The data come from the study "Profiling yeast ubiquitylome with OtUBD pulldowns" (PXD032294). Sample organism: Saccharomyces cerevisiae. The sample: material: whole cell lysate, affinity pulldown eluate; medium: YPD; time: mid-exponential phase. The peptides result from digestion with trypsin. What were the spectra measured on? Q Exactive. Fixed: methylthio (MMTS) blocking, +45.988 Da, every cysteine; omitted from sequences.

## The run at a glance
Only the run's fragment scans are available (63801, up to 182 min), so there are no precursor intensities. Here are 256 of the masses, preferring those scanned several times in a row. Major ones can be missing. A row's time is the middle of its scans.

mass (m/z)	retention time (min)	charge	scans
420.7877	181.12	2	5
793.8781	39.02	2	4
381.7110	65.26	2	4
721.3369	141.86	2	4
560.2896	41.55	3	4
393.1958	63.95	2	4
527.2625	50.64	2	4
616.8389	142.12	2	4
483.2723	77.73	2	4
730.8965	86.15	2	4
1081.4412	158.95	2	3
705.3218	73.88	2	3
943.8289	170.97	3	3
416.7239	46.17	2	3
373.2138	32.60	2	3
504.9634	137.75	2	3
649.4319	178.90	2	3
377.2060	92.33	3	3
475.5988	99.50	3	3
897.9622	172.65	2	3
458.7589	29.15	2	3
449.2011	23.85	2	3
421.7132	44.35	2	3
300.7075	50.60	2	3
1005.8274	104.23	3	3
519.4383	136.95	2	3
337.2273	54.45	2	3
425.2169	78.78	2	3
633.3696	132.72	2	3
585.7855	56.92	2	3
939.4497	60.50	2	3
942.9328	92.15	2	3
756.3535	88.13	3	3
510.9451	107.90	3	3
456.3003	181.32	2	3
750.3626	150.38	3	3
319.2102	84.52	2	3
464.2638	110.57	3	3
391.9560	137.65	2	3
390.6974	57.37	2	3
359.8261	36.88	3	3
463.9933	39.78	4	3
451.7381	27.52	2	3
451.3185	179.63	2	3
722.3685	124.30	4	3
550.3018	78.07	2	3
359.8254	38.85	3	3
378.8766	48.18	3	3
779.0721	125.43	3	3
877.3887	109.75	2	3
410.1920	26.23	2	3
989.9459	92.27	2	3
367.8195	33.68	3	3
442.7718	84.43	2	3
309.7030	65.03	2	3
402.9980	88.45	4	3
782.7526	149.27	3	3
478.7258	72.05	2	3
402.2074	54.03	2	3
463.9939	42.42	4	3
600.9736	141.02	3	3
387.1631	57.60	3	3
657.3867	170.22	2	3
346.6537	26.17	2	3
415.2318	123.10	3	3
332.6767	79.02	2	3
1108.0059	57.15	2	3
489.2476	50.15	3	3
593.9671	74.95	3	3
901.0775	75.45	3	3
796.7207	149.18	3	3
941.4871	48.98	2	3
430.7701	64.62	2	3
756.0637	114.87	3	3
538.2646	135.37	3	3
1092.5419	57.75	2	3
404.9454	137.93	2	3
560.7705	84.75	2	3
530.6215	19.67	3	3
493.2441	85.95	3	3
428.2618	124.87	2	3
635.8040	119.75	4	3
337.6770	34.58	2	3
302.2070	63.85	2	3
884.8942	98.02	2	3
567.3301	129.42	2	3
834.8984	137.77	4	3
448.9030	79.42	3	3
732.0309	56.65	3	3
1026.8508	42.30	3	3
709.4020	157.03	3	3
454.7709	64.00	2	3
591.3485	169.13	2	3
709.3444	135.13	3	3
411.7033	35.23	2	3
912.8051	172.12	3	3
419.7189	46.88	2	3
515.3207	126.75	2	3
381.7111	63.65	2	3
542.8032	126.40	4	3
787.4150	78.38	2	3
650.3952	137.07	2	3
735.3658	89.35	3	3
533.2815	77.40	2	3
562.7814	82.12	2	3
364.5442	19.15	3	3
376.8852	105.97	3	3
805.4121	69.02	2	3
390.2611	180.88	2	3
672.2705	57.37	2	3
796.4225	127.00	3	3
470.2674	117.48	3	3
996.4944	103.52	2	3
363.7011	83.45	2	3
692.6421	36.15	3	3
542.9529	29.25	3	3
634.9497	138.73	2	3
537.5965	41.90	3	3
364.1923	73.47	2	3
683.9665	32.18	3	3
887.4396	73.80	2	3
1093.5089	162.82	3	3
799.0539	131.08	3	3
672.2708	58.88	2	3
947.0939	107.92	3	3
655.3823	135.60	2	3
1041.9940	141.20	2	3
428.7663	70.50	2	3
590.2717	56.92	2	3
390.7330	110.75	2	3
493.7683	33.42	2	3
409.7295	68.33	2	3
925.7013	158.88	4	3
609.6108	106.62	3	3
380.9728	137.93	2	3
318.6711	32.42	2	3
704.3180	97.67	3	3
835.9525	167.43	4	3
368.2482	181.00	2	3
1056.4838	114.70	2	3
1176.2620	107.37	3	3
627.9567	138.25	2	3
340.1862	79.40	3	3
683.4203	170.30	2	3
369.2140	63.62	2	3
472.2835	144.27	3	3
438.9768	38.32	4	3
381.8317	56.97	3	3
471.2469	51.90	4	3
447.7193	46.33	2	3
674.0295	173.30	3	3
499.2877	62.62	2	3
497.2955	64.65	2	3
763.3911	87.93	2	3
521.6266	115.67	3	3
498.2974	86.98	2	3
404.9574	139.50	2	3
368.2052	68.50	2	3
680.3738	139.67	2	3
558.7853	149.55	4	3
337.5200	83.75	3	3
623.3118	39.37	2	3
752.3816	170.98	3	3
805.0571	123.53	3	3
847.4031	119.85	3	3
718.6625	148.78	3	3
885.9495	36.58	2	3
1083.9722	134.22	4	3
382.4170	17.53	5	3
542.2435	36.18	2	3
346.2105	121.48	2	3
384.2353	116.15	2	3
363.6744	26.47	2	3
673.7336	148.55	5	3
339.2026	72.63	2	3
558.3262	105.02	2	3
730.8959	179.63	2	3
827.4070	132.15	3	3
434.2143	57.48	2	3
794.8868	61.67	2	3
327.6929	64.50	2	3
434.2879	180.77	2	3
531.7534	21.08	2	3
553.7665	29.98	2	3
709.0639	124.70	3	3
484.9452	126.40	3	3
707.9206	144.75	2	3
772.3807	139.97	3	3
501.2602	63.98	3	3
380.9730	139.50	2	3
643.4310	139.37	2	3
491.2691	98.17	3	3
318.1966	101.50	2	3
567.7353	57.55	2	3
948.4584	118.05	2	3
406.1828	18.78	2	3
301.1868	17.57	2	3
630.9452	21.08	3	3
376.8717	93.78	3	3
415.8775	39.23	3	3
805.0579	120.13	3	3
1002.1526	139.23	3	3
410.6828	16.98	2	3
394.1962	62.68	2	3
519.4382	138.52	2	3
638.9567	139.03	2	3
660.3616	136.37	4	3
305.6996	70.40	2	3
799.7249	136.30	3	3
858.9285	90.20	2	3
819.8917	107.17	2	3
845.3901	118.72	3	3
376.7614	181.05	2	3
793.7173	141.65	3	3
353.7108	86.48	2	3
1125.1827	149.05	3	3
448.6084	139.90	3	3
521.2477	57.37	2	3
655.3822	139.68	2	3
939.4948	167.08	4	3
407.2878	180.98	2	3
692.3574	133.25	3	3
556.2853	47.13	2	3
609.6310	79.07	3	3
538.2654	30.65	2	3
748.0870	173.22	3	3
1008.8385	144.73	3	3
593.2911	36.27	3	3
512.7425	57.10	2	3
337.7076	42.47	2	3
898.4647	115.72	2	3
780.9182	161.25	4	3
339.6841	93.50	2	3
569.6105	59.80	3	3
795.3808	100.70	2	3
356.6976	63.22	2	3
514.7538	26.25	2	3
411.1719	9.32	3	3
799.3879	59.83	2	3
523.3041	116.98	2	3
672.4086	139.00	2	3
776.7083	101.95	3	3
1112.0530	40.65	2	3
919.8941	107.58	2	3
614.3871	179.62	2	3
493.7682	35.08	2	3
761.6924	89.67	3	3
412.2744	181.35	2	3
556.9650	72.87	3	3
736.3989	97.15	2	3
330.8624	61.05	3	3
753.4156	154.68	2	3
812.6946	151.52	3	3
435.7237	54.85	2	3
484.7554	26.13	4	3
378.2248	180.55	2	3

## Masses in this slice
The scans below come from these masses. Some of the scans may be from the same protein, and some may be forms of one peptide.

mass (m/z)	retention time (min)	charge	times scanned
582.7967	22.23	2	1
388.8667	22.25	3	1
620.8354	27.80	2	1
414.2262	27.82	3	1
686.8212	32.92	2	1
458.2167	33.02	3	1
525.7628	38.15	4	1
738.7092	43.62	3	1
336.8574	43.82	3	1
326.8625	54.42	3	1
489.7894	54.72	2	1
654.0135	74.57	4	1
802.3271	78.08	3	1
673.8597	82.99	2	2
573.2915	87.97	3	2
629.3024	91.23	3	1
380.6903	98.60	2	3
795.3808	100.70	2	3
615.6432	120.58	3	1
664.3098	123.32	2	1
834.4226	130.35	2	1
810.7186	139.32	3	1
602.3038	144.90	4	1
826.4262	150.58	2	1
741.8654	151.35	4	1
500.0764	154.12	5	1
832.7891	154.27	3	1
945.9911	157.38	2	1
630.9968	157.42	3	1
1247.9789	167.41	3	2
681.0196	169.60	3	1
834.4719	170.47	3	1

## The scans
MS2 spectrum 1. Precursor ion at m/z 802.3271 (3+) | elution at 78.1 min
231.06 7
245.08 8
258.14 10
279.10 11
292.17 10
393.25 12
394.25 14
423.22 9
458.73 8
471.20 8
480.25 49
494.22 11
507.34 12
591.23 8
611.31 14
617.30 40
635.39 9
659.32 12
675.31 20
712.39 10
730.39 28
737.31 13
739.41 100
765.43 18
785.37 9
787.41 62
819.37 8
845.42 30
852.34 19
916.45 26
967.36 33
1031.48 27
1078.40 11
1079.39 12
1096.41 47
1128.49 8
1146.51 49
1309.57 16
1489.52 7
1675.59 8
Peptide call: KYSDNEDDEYDDADLHGFEK 99%
From: Transcriptional activator of sulfur metabolism MET4 (MET4, P32389)
Interpreted peaks: 231.06 is int(DD), 245.08 is int(ED), 258.14 is y2-H2O+, 279.10 is int(YD), 292.17 is b2+, 458.73 is y8++, 471.20 is int(HGFE), 480.25 is y4+, 494.22 is b4+, 617.30 is y5+, 730.39 is y6+, 737.31 is b6+, 845.42 is y7+, 852.34 is b7+, 916.45 is y8+, 967.36 is b8+, 1031.48 is y9+, 1078.40 is b9-H2O+, 1079.39 is b9-H2O+ M+1, 1096.41 is b9+, 1128.49 is y10-H2O+, 1146.51 is y10+, 1309.57 is y11+, 1489.52 is b12+, 1675.59 is b14+

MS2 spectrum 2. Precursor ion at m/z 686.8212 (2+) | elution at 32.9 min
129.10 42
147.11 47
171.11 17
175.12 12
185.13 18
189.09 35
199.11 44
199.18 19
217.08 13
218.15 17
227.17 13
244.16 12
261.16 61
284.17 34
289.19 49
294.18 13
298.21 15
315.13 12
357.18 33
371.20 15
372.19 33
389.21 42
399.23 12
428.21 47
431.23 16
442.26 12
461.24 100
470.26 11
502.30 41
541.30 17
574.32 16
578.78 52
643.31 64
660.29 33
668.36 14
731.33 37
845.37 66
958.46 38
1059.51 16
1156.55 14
Peptide call: SEPTLNASSSDHK 98%
From: Transcriptional activator of sulfur metabolism MET4 (MET4, P32389)
Interpreted peaks: 129.10 is y1-H2O+, 147.11 is y1+, 189.09 is a2+, 217.08 is b2+, 284.17 is y2+, 578.78 is y11++, 660.29 is y6+, 731.33 is y7+, 845.37 is y8+, 958.46 is y9+, 1059.51 is y10+, 1156.55 is y11+

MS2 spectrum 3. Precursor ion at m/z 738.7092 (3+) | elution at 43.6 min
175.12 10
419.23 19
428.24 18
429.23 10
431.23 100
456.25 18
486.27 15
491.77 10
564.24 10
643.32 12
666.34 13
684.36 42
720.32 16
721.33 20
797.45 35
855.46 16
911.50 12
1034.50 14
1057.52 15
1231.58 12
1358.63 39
Peptide call: IRSEPTLNASSSDHKENSLK picked at isotope +1 90%
From: Transcriptional activator of sulfur metabolism MET4 (MET4, P32389)
Interpreted peaks: 419.23 is y7-H2O++, 428.24 is y7++, 456.25 is b8++, 486.27 is b4+, 491.77 is b9++, 684.36 is b6+, 797.45 is b7+, 855.46 is y7+, 911.50 is b8+, 1057.52 is y9+, 1231.58 is y11+, 1358.63 is b13+

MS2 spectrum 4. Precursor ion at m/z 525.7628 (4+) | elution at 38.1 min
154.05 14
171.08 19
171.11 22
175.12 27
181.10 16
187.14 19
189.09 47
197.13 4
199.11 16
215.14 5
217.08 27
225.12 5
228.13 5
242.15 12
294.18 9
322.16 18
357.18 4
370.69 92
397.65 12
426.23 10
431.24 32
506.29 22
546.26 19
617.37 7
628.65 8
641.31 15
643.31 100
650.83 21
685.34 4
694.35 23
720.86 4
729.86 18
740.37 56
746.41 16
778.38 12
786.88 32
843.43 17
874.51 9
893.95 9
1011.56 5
Against scan 2, this peptide measures about 727.39 Da heavier. Shared peaks include scan 2's b2+. Moved by the same mass: that scan's y1+ to 874.51 (y7+ here), y2+ to 1011.56 (y8+ here).
Peptide call: SEPTLNASSSDHKENSLKR 99%
From: Transcriptional activator of sulfur metabolism MET4 (MET4, P32389)
Interpreted peaks: 175.12 is y1+, 189.09 is a2+, 217.08 is b2+, 426.23 is int(PTLN), 506.29 is y8++, 617.37 is y5+, 628.65 is y17+++, 650.83 is y11++, 685.34 is y12-H2O++, 694.35 is y12++, 720.86 is y13-H2O++, 729.86 is y13++, 746.41 is y6+, 778.38 is y14-NH3++, 786.88 is y14++, 843.43 is y15++, 874.51 is y7+, 893.95 is y16++, 1011.56 is y8+

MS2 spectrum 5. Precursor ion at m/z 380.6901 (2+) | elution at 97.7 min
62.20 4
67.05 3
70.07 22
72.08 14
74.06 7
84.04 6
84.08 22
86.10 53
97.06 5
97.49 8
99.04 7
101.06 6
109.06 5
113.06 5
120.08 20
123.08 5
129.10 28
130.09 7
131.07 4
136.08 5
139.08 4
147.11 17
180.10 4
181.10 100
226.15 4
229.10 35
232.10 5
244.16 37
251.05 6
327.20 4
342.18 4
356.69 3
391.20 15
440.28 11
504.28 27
Peptide call: no confident match

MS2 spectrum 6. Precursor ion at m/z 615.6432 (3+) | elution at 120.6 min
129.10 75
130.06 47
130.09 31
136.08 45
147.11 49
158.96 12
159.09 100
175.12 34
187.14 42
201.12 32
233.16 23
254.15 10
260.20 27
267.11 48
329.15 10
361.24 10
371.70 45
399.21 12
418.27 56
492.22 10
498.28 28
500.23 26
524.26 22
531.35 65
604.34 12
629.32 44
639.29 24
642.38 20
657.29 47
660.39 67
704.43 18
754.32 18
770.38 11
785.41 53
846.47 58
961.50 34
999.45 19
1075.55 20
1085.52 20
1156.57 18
Peptide call: HEKFDINDWEIGTIK 99%
From: Protein translocation protein SEC63 (SEC63, P14906)
Interpreted peaks: 129.10 is y1-H2O+, 130.09 is y1-NH3+, 147.11 is y1+, 159.09 is imm W, 201.12 is y4-NH3++, 260.20 is y2+, 267.11 is b2+, 329.15 is b5++, 361.24 is y3+, 418.27 is y4+, 500.23 is b8++, 524.26 is b4-H2O+, 531.35 is y5+, 639.29 is b5-H2O+, 642.38 is y6-H2O+, 657.29 is b5+, 660.39 is y6+, 770.38 is b6+, 846.47 is y7+, 961.50 is y8+, 999.45 is b8+, 1075.55 is y9+

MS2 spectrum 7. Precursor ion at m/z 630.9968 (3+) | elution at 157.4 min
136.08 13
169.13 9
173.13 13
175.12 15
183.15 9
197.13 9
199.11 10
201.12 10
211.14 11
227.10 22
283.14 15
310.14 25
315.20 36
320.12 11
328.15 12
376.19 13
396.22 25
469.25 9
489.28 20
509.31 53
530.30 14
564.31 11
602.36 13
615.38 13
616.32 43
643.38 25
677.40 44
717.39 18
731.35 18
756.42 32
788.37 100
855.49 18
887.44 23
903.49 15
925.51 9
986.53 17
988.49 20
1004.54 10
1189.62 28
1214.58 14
Peptide call: IPLGQPAPETVGDFFFR 99%
From: Protein translocation protein SEC63 (SEC63, P14906)
Interpreted peaks: 173.13 is int(TV-CO), 175.12 is y1+, 183.15 is a2+, 199.11 is int(PE-CO), 201.12 is int(TV), 211.14 is b2+, 227.10 is int(PE), 283.14 is int(GQP), 310.14 is int(PET-H2O), 320.12 is int(GDF), 328.15 is int(PET), 396.22 is int(PLGQ), 469.25 is y3+, 509.31 is b5+, 564.31 is int(PLGQPA), 616.32 is y4+, 677.40 is b7+, 731.35 is y5+, 788.37 is y6+, 887.44 is y7+, 903.49 is b9+, 986.53 is b10-H2O+, 988.49 is y8+, 1004.54 is b10+, 1214.58 is y10+

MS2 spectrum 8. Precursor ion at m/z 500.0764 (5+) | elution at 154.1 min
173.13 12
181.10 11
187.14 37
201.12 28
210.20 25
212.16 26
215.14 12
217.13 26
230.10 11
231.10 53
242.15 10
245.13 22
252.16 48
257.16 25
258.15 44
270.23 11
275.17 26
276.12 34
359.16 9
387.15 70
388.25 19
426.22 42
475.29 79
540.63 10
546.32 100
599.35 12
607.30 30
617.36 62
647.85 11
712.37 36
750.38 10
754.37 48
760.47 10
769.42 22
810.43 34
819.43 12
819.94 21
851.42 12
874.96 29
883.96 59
Peptide call: LKEKELESSIHELTEIAASLQK 90%
From: Transcriptional activator of sulfur metabolism MET4 (MET4, P32389)
Interpreted peaks: 173.13 is int(SI-CO), 187.14 is int(LT-CO), 201.12 is int(SI), 215.14 is int(LT), 231.10 is int(TE), 242.15 is int(LQ), 257.16 is y2-H2O+, 258.15 is y2-NH3+, 275.17 is y2+, 388.25 is y3+, 475.29 is y4+, 546.32 is y5+, 599.35 is y6-H2O+, 617.36 is y6+, 647.85 is b11++, 712.37 is b12++, 810.43 is b14-H2O++, 819.43 is b14++, 819.94 is b14++ M+1, 874.96 is b15-H2O++, 883.96 is b15++

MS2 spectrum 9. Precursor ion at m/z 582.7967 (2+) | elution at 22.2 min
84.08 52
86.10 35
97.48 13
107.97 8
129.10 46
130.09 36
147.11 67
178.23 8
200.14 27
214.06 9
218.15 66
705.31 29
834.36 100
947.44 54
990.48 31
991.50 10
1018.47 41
Peptide call: SSTTRGDEIAK 90%
From: Transcriptional activator of sulfur metabolism MET4 (MET4, P32389)
Interpreted peaks: 84.08 is imm K-NH3, 86.10 is imm L/I, 129.10 is y1-H2O+, 130.09 is y1-NH3+, 147.11 is y1+, 200.14 is y2-H2O+, 218.15 is y2+, 705.31 is b7+, 834.36 is b8+, 947.44 is b9+, 990.48 is a10+, 1018.47 is b10+

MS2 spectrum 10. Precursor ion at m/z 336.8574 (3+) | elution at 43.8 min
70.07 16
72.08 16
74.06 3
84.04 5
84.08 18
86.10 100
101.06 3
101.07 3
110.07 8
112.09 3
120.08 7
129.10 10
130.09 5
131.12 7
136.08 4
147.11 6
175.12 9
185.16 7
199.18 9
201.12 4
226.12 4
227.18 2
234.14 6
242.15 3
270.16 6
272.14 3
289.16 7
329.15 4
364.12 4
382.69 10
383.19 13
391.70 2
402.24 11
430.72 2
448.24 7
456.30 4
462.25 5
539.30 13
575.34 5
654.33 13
Peptide call: LLQDHINR 99%
From: Protein translocation protein SEC63 (SEC63, P14906)
Interpreted peaks: 84.04 is imm Q-NH3, 86.10 is imm L/I, 101.07 is imm Q, 110.07 is imm H, 112.09 is imm R-NH3, 175.12 is y1+, 199.18 is a2+, 227.18 is b2+, 242.15 is int(LQ), 270.16 is y4++, 272.14 is y2-NH3+, 289.16 is y2+, 382.69 is y6-H2O++, 383.19 is y6-NH3++, 391.70 is y6++, 402.24 is y3+, 448.24 is y7++, 539.30 is y4+, 654.33 is y5+

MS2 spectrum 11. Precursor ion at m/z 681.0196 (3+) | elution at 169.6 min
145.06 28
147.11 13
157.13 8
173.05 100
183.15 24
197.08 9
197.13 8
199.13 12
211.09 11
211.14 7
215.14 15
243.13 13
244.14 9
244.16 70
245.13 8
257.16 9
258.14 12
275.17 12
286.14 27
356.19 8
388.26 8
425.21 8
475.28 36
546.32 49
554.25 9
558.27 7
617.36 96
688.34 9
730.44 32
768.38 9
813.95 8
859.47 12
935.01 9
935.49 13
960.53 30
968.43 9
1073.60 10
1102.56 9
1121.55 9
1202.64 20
Relative to scan 8, this peptide measures about 455.31 Da lighter. The peaks in common include scan 8's y2+, y3+, y4+, y5+ and y6+.
Peptide call: [Carbamyl]-ELESSIHELTEIAASLQK 90%
From: Transcriptional activator of sulfur metabolism MET4 (MET4, P32389)
Interpreted peaks: 145.06 is a1+, 147.11 is y1+, 173.05 is b1+, 197.13 is int(LT-H2O), 215.14 is int(LT), 243.13 is int(LE), 257.16 is y2-H2O+, 258.14 is a2+, 275.17 is y2+, 286.14 is b2+, 388.26 is y3+, 425.21 is int(SSIH), 475.28 is y4+, 546.32 is y5+, 617.36 is y6+, 730.44 is y7+, 935.01 is y17++, 960.53 is y9+, 968.43 is b8+, 1202.64 is y11+

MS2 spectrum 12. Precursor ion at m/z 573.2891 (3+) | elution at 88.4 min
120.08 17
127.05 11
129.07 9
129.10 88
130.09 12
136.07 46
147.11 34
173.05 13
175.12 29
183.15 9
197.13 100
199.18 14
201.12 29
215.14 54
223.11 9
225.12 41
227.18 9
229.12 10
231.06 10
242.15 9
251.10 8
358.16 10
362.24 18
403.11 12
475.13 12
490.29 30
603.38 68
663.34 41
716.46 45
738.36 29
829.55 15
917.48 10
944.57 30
Peptide call: ELGDDDEDLLIQSKK 99%
From: Transcriptional activator of sulfur metabolism MET4 (MET4, P32389)
Interpreted peaks: 129.10 is y1-H2O+, 130.09 is y1-NH3+, 147.11 is y1+, 173.05 is int(GD), 199.18 is int(LL-CO), 201.12 is int(DL-CO), 215.14 is a2+, 225.12 is b2-H2O+, 227.18 is int(LL), 229.12 is int(DL), 231.06 is int(DD), 242.15 is int(IQ), 358.16 is int(EDL), 362.24 is y3+, 403.11 is int(GDDD), 490.29 is y4+, 603.38 is y5+, 716.46 is y6+, 738.36 is y13++, 829.55 is y7+, 944.57 is y8+

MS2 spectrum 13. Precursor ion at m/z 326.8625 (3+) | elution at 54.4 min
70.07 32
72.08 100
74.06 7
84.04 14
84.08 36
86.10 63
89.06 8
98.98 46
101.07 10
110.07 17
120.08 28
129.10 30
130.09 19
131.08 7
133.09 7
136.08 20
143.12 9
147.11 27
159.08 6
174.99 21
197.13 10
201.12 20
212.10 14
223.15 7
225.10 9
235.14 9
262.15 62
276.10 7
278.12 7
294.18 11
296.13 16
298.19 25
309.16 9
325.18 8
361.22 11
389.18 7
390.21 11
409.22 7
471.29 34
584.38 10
Peptide call: VASHIPNLK 99%
From: Protein translocation protein SEC63 (SEC63, P14906)
Interpreted peaks: 70.07 is imm P, 72.08 is imm V, 74.06 is y1++, 84.08 is imm K-NH3, 86.10 is imm L/I, 110.07 is imm H, 129.10 is y1-H2O+, 130.09 is y1-NH3+, 131.08 is int(AS-CO), 143.12 is a2+, 147.11 is y1+, 159.08 is int(AS), 212.10 is int(PN), 225.10 is int(SH), 278.12 is int(ASH-H2O), 296.13 is int(ASH), 325.18 is int(IPN), 361.22 is y6++, 409.22 is int(ASHI), 471.29 is y4+, 584.38 is y5+

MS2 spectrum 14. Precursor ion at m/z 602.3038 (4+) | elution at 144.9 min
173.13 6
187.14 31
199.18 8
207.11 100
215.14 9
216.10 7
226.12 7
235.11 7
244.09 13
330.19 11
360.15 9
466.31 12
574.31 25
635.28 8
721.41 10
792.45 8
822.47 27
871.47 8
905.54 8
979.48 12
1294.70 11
Peptide call: SFNEDYLDKPYELAIKDFAK 90%
From: 6-phosphofructo-2-kinase 2 (PFK27, Q12471)
Interpreted peaks: 207.11 is a2+, 216.10 is int(NE-CO), 235.11 is b2+, 244.09 is int(NE), 721.41 is y6+, 792.45 is y7+, 905.54 is y8+, 1294.70 is y11+

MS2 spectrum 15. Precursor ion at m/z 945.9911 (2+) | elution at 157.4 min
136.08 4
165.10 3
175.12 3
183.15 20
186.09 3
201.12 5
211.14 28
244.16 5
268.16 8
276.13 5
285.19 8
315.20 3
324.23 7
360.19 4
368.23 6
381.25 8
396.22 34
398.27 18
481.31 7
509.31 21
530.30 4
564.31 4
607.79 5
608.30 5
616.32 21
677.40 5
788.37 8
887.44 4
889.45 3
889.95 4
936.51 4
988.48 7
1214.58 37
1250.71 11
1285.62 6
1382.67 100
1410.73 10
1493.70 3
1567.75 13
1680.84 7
The same neutral mass as scan 7, in a different charge state and at about the same time. Recurring here: that scan's b5+, b7+, y1+, y4+, y6+, y7+, y8+ and y10+.
Peptide call: IPLGQPAPETVGDFFFR 99%
From: Protein translocation protein SEC63 (SEC63, P14906)
Interpreted peaks: 175.12 is y1+, 183.15 is a2+, 186.09 is int(GQ), 201.12 is int(TV), 211.14 is b2+, 268.16 is int(PLG), 324.23 is b3+, 381.25 is b4+, 396.22 is int(PLGQ), 481.31 is a5+, 509.31 is b5+, 564.31 is int(PLGQPA), 607.79 is y10++, 608.30 is y10++ M+1, 616.32 is y4+, 677.40 is b7+, 788.37 is y6+, 887.44 is y7+, 889.45 is y16++, 889.95 is y16++ M+1, 988.48 is y8+, 1214.58 is y10+, 1285.62 is y11+, 1382.67 is y12+, 1493.70 is y13-NH3+, 1567.75 is y14+, 1680.84 is y15+

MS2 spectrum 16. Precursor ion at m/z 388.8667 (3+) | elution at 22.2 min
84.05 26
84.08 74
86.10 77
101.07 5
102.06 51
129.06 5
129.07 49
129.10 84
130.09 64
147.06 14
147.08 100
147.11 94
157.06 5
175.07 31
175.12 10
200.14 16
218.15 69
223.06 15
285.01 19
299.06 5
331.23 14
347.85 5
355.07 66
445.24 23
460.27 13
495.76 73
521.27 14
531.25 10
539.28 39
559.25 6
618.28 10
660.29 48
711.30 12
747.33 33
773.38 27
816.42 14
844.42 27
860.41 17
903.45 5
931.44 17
Peptide call: SSTTRGDEIAK 99%
From: Transcriptional activator of sulfur metabolism MET4 (MET4, P32389)
Interpreted peaks: 84.05 is imm E-H2O, 84.08 is imm K-NH3, 86.10 is imm L/I, 102.06 is imm E, 129.10 is y1-H2O+, 130.09 is y1-NH3+, 147.08 is a2+, 147.11 is y1+, 157.06 is b2-H2O+, 175.07 is b2+, 200.14 is y2-H2O+, 218.15 is y2+, 331.23 is y3+, 445.24 is y8++, 460.27 is y4+, 495.76 is y9++, 539.28 is y10++

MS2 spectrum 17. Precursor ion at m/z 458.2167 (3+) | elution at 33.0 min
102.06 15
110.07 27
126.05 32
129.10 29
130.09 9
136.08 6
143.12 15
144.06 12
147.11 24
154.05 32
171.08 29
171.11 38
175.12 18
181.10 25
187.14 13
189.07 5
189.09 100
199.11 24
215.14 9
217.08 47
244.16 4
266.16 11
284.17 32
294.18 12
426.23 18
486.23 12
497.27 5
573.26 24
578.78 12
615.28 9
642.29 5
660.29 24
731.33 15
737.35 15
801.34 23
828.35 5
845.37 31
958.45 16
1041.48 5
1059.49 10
The same neutral mass as scan 2, in a different charge state and at about the same time. The peaks in common include scan 2's y1+, y2+, y6+, y7+, y8+, y9+, y10+ and y11++.
Peptide call: SEPTLNASSSDHK 99%
From: Transcriptional activator of sulfur metabolism MET4 (MET4, P32389)
Interpreted peaks: 102.06 is imm E, 110.07 is imm H, 129.10 is y1-H2O+, 130.09 is y1-NH3+, 147.11 is y1+, 171.11 is int(PT-CO), 181.10 is int(PT-H2O), 187.14 is int(TL-CO), 189.09 is a2+, 199.11 is int(PT), 215.14 is int(TL), 217.08 is b2+, 266.16 is y2-H2O+, 284.17 is y2+, 426.23 is int(PTLN), 486.23 is y4+, 497.27 is int(PTLNA), 573.26 is y5+, 578.78 is y11++, 642.29 is y6-H2O+, 660.29 is y6+, 731.33 is y7+, 828.35 is y8-NH3+, 845.37 is y8+, 958.45 is y9+, 1041.48 is y10-H2O+, 1059.49 is y10+

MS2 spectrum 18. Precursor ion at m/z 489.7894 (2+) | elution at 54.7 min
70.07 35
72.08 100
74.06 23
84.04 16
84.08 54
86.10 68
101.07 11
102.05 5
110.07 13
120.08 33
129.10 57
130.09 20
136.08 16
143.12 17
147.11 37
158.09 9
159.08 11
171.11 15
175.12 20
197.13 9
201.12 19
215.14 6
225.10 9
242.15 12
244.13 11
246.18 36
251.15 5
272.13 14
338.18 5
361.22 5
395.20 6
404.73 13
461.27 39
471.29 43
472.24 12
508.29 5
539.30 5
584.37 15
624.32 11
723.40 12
Same neutral mass as scan 13, in a different charge state and at about the same time. Recurring here: that scan's y1+, y4+, y5+ and y6++.
Peptide call: VASHIPNLK 99%
From: Protein translocation protein SEC63 (SEC63, P14906)
Interpreted peaks: 70.07 is imm P, 72.08 is imm V, 84.08 is imm K-NH3, 86.10 is imm L/I, 110.07 is imm H, 129.10 is y1-H2O+, 130.09 is y1-NH3+, 143.12 is a2+, 147.11 is y1+, 159.08 is int(AS), 171.11 is b2+, 225.10 is int(SH), 251.15 is int(HI), 338.18 is int(SHI), 361.22 is y6++, 395.20 is b4+, 404.73 is y7++, 471.29 is y4+, 508.29 is b5+, 584.37 is y5+

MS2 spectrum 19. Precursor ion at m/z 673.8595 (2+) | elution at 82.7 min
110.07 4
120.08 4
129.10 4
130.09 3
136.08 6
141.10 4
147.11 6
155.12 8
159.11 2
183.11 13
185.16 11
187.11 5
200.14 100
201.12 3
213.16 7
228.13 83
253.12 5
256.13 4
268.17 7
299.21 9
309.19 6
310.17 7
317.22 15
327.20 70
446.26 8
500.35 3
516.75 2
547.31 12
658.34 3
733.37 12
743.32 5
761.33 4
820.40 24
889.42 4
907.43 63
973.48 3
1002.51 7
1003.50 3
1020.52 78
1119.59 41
Peptide call: NLVLSSGETEGIK 99%
From: Transcriptional activator of sulfur metabolism MET4 (MET4, P32389)
Interpreted peaks: 129.10 is y1-H2O+, 130.09 is y1-NH3+, 147.11 is y1+, 183.11 is int(LS-H2O), 185.16 is int(LV-CO), 200.14 is a2+, 201.12 is int(LS), 213.16 is int(LV), 228.13 is b2+, 299.21 is a3+, 309.19 is b3-H2O+, 310.17 is b3-NH3+, 317.22 is y3+, 327.20 is b3+, 446.26 is y4+, 547.31 is y5+, 658.34 is y6-H2O+, 733.37 is y7+, 820.40 is y8+, 889.42 is y9-H2O+, 907.43 is y9+, 1002.51 is y10-H2O+, 1003.50 is y10-NH3+, 1020.52 is y10+, 1119.59 is y11+

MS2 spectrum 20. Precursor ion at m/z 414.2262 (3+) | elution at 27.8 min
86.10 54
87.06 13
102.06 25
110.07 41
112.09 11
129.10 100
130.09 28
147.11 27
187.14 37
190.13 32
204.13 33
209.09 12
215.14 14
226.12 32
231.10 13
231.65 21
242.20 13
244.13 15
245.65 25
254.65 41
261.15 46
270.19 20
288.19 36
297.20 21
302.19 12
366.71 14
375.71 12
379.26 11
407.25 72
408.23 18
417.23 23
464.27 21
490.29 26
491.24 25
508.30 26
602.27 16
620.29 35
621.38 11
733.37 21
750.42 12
Peptide call: RIHTLETENK 99%
From: Transcriptional activator of sulfur metabolism MET4 (MET4, P32389)
Interpreted peaks: 86.10 is imm L/I, 87.06 is imm N, 102.06 is imm E, 110.07 is imm H, 112.09 is imm R-NH3, 129.10 is y1-H2O+, 130.09 is y1-NH3+, 147.11 is y1+, 187.14 is int(TL-CO), 204.13 is b3++, 215.14 is int(TL), 231.10 is int(ET), 242.20 is a2+, 244.13 is y2-NH3+, 245.65 is b4-H2O++, 254.65 is b4++, 261.15 is y2+, 270.19 is b2+, 302.19 is b5-H2O++, 366.71 is b6-H2O++, 375.71 is b6++, 379.26 is a3+, 407.25 is b3+, 408.23 is parent-H2O+++, 417.23 is b7-H2O++, 490.29 is b4-H2O+, 491.24 is y4+, 508.30 is b4+, 602.27 is y5-H2O+, 620.29 is y5+, 621.38 is b5+, 733.37 is y6+, 750.42 is b6+

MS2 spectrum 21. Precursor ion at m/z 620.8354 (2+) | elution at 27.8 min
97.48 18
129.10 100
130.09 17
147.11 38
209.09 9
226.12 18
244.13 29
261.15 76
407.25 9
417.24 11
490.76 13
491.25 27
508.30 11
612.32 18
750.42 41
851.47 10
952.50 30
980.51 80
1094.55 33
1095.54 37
Same neutral mass as scan 20, at another charge and at about the same time. Shared peaks include scan 20's b3+, b4+, b6+, y1+, y2+ and y4+.
Peptide call: RIHTLETENK 99%
From: Transcriptional activator of sulfur metabolism MET4 (MET4, P32389)
Interpreted peaks: 129.10 is y1-H2O+, 130.09 is y1-NH3+, 147.11 is y1+, 244.13 is y2-NH3+, 261.15 is y2+, 407.25 is b3+, 417.24 is b7-H2O++, 490.76 is b8++, 491.25 is y4+, 508.30 is b4+, 612.32 is parent-NH3++, 750.42 is b6+, 851.47 is b7+, 980.51 is b8+, 1094.55 is b9+

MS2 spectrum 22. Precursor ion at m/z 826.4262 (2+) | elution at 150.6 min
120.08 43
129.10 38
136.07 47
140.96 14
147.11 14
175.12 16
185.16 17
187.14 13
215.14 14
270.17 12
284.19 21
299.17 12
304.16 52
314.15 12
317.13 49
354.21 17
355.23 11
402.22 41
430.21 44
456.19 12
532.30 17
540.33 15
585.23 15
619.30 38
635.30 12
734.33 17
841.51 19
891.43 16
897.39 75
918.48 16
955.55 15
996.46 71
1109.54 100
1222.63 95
Peptide call: GAMGIILVYDVTDER 90%
From: Ras-related protein SEC4 (SEC4, P07560)
Interpreted peaks: 136.07 is imm Y, 175.12 is y1+, 284.19 is int(GII), 304.16 is y2+, 317.13 is b4+, 402.22 is a5+, 430.21 is b5+, 619.30 is y5+, 734.33 is y6+, 897.39 is y7+, 996.46 is y8+, 1109.54 is y9+, 1222.63 is y10+

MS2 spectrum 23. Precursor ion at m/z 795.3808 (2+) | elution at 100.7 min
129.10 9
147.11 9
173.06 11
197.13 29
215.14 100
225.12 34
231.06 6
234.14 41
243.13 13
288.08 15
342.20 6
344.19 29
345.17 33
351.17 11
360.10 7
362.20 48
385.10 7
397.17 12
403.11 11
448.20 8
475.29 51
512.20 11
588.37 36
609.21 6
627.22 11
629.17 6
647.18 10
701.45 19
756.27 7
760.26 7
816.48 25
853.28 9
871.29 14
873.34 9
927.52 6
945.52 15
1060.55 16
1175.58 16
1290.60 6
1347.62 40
Against scan 12, this peptide measures about 128.10 Da lighter. Shared peaks include that scan's y1+. Shifted by that mass: scan 12's y3+ to 234.14 (y2+ here), y4+ to 362.20 (y3+ here), y5+ to 475.29 (y4+ here), y6+ to 588.37 (y5+ here), y7+ to 701.45 (y6+ here).
Peptide call: ELGDDDEDLLIQSK 99%
From: Transcriptional activator of sulfur metabolism MET4 (MET4, P32389)
Interpreted peaks: 129.10 is y1-H2O+, 147.11 is y1+, 173.06 is int(GD), 215.14 is a2+, 225.12 is b2-H2O+, 231.06 is int(DD), 234.14 is y2+, 243.13 is b2+, 288.08 is int(GDD), 342.20 is int(DLL), 344.19 is y3-H2O+, 345.17 is y3-NH3+, 360.10 is int(DDE), 362.20 is y3+, 397.17 is b4-H2O+, 403.11 is int(GDDD), 475.29 is y4+, 512.20 is b5-H2O+, 588.37 is y5+, 627.22 is b6-H2O+, 701.45 is y6+, 756.27 is b7-H2O+, 816.48 is y7+, 871.29 is b8-H2O+, 927.52 is y8-H2O+, 945.52 is y8+, 1060.55 is y9+, 1175.58 is y10+, 1290.60 is y11+, 1347.62 is y12+

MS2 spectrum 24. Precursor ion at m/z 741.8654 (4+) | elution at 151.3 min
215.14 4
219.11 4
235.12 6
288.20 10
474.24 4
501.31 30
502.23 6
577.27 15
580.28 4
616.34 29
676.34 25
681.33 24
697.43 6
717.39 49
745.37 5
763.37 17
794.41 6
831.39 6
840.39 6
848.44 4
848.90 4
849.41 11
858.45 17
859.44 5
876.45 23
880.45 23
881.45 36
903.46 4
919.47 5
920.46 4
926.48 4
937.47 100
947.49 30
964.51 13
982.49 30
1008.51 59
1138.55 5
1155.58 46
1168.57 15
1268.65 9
Peptide call: none found

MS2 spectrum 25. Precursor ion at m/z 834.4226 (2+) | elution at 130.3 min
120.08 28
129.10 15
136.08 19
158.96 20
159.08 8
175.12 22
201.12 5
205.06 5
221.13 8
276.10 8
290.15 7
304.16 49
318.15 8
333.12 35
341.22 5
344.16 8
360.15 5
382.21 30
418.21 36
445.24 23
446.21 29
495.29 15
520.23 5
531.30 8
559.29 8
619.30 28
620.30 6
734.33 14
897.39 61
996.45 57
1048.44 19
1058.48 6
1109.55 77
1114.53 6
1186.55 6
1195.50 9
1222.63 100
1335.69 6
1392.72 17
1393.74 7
Relative to scan 22, the neutral mass is about 15.99 Da heavier. Recurring here: that scan's y1+, y2+, y5+, y6+, y7+, y8+, y9+ and y10+. Moved by the same mass: that scan's b4+ to 333.12, b5+ to 446.21.
Peptide call: GAM[Oxidation]GIILVYDVTDER 99%
From: Ras-related protein SEC4 (SEC4, P07560)
Interpreted peaks: 136.08 is imm Y, 175.12 is y1+, 201.12 is int(VT), 205.06 is int(M[Oxidation]G), 276.10 is b3+, 304.16 is y2+, 318.15 is int(M[Oxidation]GI), 333.12 is b4+, 382.21 is b5-CH4SO+, 418.21 is a5+, 446.21 is b5+, 495.29 is b6-CH4SO+, 520.23 is y4+, 531.30 is a6+, 559.29 is b6+, 619.30 is y5+, 734.33 is y6+, 897.39 is y7+, 996.45 is y8+, 1109.55 is y9+, 1222.63 is y10+, 1392.72 is y12+

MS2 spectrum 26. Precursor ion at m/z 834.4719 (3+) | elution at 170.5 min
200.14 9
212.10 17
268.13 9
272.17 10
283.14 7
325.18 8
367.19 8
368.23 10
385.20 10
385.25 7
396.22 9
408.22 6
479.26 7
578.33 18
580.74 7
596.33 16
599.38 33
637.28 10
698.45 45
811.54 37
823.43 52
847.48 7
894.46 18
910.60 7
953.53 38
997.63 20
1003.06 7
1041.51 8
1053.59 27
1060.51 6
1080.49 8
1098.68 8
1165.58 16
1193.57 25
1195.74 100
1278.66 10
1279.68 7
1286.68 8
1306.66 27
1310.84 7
Peptide call: APNITVPDYSIIPTSVLVTLLPR + a sodium ion in place of a proton (+21.982 Da) (site open) 90%
From: Transcriptional activator of sulfur metabolism MET4 (MET4, P32389)
Interpreted peaks: 212.10 is int(PN), 272.17 is y2+, 283.14 is b3+, 325.18 is int(PNI), 368.23 is y3-NH3+, 385.20 is int(PTSV), 385.25 is y3+, 396.22 is b4+, 479.26 is b5-H2O+, 578.33 is b6-H2O+, 596.33 is b6+, 599.38 is y5+, 698.45 is y6+, 811.54 is y7+, 910.60 is y8+, 953.53 is y17++, 997.63 is y9+, 1003.06 is y18++, 1053.59 is y19++, 1080.49 is b10+, 1098.68 is y10+, 1165.58 is a11+, 1193.57 is b11+, 1195.74 is y11+, 1278.66 is a12+, 1306.66 is b12+

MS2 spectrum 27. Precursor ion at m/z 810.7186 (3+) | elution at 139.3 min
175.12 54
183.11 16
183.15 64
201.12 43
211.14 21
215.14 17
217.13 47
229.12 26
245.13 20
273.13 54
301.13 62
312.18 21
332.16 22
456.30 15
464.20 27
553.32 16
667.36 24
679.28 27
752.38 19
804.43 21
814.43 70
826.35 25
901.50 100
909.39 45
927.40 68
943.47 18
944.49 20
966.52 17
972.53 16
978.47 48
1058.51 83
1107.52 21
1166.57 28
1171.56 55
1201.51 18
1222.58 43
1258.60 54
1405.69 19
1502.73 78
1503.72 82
Peptide call: HYYSQFTPFSLDEFNQIHR picked at isotope +1 99%
From: 6-phosphofructo-2-kinase 2 (PFK27, Q12471)
Interpreted peaks: 175.12 is y1+, 183.11 is int(SL-H2O), 201.12 is int(SL), 217.13 is int(PF-CO), 229.12 is int(LD), 245.13 is int(PF), 273.13 is a2+, 301.13 is b2+, 312.18 is y2+, 332.16 is int(PFS), 464.20 is b3+, 553.32 is y4+, 667.36 is y5+, 679.28 is b5+, 814.43 is y6+, 826.35 is b6+, 909.39 is b7-H2O+, 927.40 is b7+, 943.47 is y7+, 1058.51 is y8+, 1171.56 is y9+, 1258.60 is y10+, 1405.69 is y11+, 1502.73 is y12+, 1503.72 is y12+ M+1

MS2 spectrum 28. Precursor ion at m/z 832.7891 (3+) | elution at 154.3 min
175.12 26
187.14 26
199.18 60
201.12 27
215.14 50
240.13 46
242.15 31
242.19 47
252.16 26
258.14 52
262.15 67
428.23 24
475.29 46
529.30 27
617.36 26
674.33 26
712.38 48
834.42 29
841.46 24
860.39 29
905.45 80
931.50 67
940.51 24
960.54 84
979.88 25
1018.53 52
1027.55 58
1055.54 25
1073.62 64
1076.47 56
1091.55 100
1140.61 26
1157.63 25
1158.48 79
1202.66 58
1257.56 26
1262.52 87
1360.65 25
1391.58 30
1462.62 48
The same neutral mass as scan 8, at another charge and at about the same time. Recurring here: scan 8's b12++, y4+ and y6+.
Peptide call: LKEKELESSIHELTEIAASLQK 90%
From: Transcriptional activator of sulfur metabolism MET4 (MET4, P32389)
Interpreted peaks: 242.19 is b2+, 258.14 is y2-NH3+, 475.29 is y4+, 529.30 is y5-NH3+, 617.36 is y6+, 712.38 is b12++, 931.50 is b16-H2O++, 940.51 is b16++, 960.54 is y9+, 1027.55 is b9-NH3+, 1073.62 is y10+, 1140.61 is b10-NH3+, 1157.63 is b10+, 1202.66 is y11+

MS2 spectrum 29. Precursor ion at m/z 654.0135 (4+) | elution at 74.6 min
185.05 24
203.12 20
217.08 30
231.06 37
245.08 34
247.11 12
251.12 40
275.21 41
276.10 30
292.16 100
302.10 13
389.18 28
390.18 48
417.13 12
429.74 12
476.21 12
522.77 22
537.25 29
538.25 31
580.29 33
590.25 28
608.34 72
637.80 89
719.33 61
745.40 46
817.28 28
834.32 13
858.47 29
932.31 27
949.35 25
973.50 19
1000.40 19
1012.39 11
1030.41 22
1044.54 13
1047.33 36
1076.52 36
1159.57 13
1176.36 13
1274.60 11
Peptide call: KYS[Phospho]DNEDDEYDDADLHGFEKK 95%
From: Transcriptional activator of sulfur metabolism MET4 (MET4, P32389)
Interpreted peaks: 217.08 is int(ED-CO), 231.06 is int(DD), 245.08 is int(ED), 275.21 is y2+, 292.16 is b2+, 302.10 is int(DDA), 417.13 is int(DDAD), 429.74 is y7++, 476.21 is b4-H3PO4+, 522.77 is y9++, 580.29 is y10++, 590.25 is b5-H3PO4+, 608.34 is y5+, 637.80 is y11++, 719.33 is y12++, 745.40 is y6+, 817.28 is b6+, 834.32 is b7-H3PO4+, 858.47 is y7+, 932.31 is b7+, 949.35 is b8-H3PO4+, 973.50 is y8+, 1044.54 is y9+, 1047.33 is b8+, 1159.57 is y10+, 1176.36 is b9+, 1274.60 is y11+

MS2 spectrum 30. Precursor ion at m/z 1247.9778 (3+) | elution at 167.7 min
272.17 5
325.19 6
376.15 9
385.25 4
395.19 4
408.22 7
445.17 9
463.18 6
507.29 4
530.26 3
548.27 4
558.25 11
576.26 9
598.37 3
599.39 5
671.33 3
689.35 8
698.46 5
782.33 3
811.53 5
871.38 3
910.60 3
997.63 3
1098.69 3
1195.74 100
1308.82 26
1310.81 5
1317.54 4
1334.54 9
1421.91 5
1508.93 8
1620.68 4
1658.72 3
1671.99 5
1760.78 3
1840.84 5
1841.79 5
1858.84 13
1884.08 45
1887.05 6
Peptide call: VDSNSDN[Deamidated]NSSNKAPNITVPDYSIIPTSVLVTLLPR 20%; or VDSNSDNNSSN[Deamidated]KAPNITVPDYSIIPTSVLVTLLPR 20%; or VDSN[Deamidated]SDNNSSNKAPNITVPDYSIIPTSVLVTLLPR 20%; or VDSNSDNN[Deamidated]SSNKAPNITVPDYSIIPTSVLVTLLPR 20%
Positional isomers that this scan does not fully resolve.
From: Transcriptional activator of sulfur metabolism MET4 (MET4, P32389)
Interpreted peaks for the first candidate: 272.17 is y2+, 325.19 is int(PNI), 376.15 is int(PDY), 385.25 is y3+, 463.18 is int(PDYS), 576.26 is int(PDYSI), 598.37 is y11++, 599.39 is y5+, 689.35 is int(PDYSII), 698.46 is y6+, 811.53 is y7+, 871.38 is b17-H2O++, 910.60 is y8+, 997.63 is y9+, 1098.69 is y10+, 1195.74 is y11+, 1308.82 is y12+, 1334.54 is b13+, 1421.91 is y13+, 1508.93 is y14+, 1658.72 is b16+, 1671.99 is y15+, 1840.84 is b18-H2O+, 1841.79 is b18-NH3+, 1858.84 is b18+, 1884.08 is y17+

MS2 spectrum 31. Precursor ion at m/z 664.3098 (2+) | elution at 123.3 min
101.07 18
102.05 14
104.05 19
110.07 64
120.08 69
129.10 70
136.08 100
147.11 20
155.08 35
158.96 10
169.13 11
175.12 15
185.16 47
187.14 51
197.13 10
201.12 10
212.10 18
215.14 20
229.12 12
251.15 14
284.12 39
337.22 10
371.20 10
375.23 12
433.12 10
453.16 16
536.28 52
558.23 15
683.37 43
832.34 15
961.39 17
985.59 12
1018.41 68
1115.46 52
Peptide call: unassigned

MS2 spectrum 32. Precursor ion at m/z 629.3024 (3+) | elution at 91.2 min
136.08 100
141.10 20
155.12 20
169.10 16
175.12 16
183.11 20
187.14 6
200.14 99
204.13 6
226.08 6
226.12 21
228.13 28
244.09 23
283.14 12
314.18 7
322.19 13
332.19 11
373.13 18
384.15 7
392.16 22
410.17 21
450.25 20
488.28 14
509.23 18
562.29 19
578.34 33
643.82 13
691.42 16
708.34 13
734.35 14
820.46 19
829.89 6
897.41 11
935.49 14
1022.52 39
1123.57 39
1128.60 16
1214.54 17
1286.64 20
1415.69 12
Peptide call: NLNEEYTSDEIKQFR 99%
From: Protein translocation protein SEC63 (SEC63, P14906)
Interpreted peaks: 136.08 is imm Y, 175.12 is y1+, 200.14 is a2+, 226.08 is int(NE-H2O), 228.13 is b2+, 244.09 is int(NE), 314.18 is a3+, 322.19 is y2+, 373.13 is int(NEE), 450.25 is y3+, 562.29 is y9++, 578.34 is y4+, 643.82 is y10++, 691.42 is y5+, 708.34 is y11++, 820.46 is y6+, 829.89 is y13++, 935.49 is y7+, 1022.52 is y8+, 1123.57 is y9+, 1286.64 is y10+, 1415.69 is y11+

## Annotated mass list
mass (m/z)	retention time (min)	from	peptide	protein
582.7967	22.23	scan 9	SSTTRGDEIAK	MET4
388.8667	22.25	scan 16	SSTTRGDEIAK	MET4
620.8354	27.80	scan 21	RIHTLETENK	MET4
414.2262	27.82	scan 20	RIHTLETENK	MET4
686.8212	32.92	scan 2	SEPTLNASSSDHK	MET4
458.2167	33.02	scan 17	SEPTLNASSSDHK	MET4
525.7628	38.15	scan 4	SEPTLNASSSDHKENSLKR	MET4
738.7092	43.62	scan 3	IRSEPTLNASSSDHKENSLK picked at isotope +1	MET4
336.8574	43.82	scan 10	LLQDHINR	SEC63
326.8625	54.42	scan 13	VASHIPNLK	SEC63
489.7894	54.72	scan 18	VASHIPNLK	SEC63
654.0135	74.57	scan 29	KYS[Phospho]DNEDDEYDDADLHGFEKK	MET4
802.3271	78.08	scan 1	KYSDNEDDEYDDADLHGFEK	MET4
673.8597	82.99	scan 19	NLVLSSGETEGIK	MET4
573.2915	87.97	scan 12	ELGDDDEDLLIQSKK	MET4
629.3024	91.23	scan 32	NLNEEYTSDEIKQFR	SEC63
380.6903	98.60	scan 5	unassigned	-
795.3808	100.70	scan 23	ELGDDDEDLLIQSK	MET4
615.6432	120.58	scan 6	HEKFDINDWEIGTIK	SEC63
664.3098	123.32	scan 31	unassigned	-
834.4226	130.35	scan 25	GAM[Oxidation]GIILVYDVTDER	SEC4
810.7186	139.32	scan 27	HYYSQFTPFSLDEFNQIHR picked at isotope +1	PFK27
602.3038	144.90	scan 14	SFNEDYLDKPYELAIKDFAK	PFK27
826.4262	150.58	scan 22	GAMGIILVYDVTDER	SEC4
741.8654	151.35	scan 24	unassigned	-
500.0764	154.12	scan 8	LKEKELESSIHELTEIAASLQK	MET4
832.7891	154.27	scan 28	LKEKELESSIHELTEIAASLQK	MET4
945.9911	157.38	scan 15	IPLGQPAPETVGDFFFR	SEC63
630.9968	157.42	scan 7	IPLGQPAPETVGDFFFR	SEC63
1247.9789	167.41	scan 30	VDSNSDN[Deamidated]NSSNKAPNITVPDYSIIPTSVLVTLLPR (site uncertain)	MET4
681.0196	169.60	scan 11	[Carbamyl]-ELESSIHELTEIAASLQK	MET4
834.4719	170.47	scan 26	APNITVPDYSIIPTSVLVTLLPR and a sodium ion in place of a proton (+21.982 Da), position not fixed by the fragments	MET4

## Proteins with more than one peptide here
- Scans 1, 2, 3, 4, 8, 9, 11, 12, 16, 17, 19, 20, 21, 23, 26, 28, 29 and 30: 14 peptides of Transcriptional activator of sulfur metabolism MET4 (MET4, P32389). These scans cover residues 330-364, 515-546, 562-582, 588-602, 609-640 and 644-656 of its 672 residues.
- Scans 6, 7, 10, 13, 15, 18 and 32: 5 peptides of Protein translocation protein SEC63 (SEC63, P14906). These scans cover residues 61-75, 305-312, 421-429 and 558-589 of its 663 residues.
- Scans 14 and 27: 2 peptides of 6-phosphofructo-2-kinase 2 (PFK27, Q12471). These scans cover residues 249-268 and 272-290 of its 397 residues.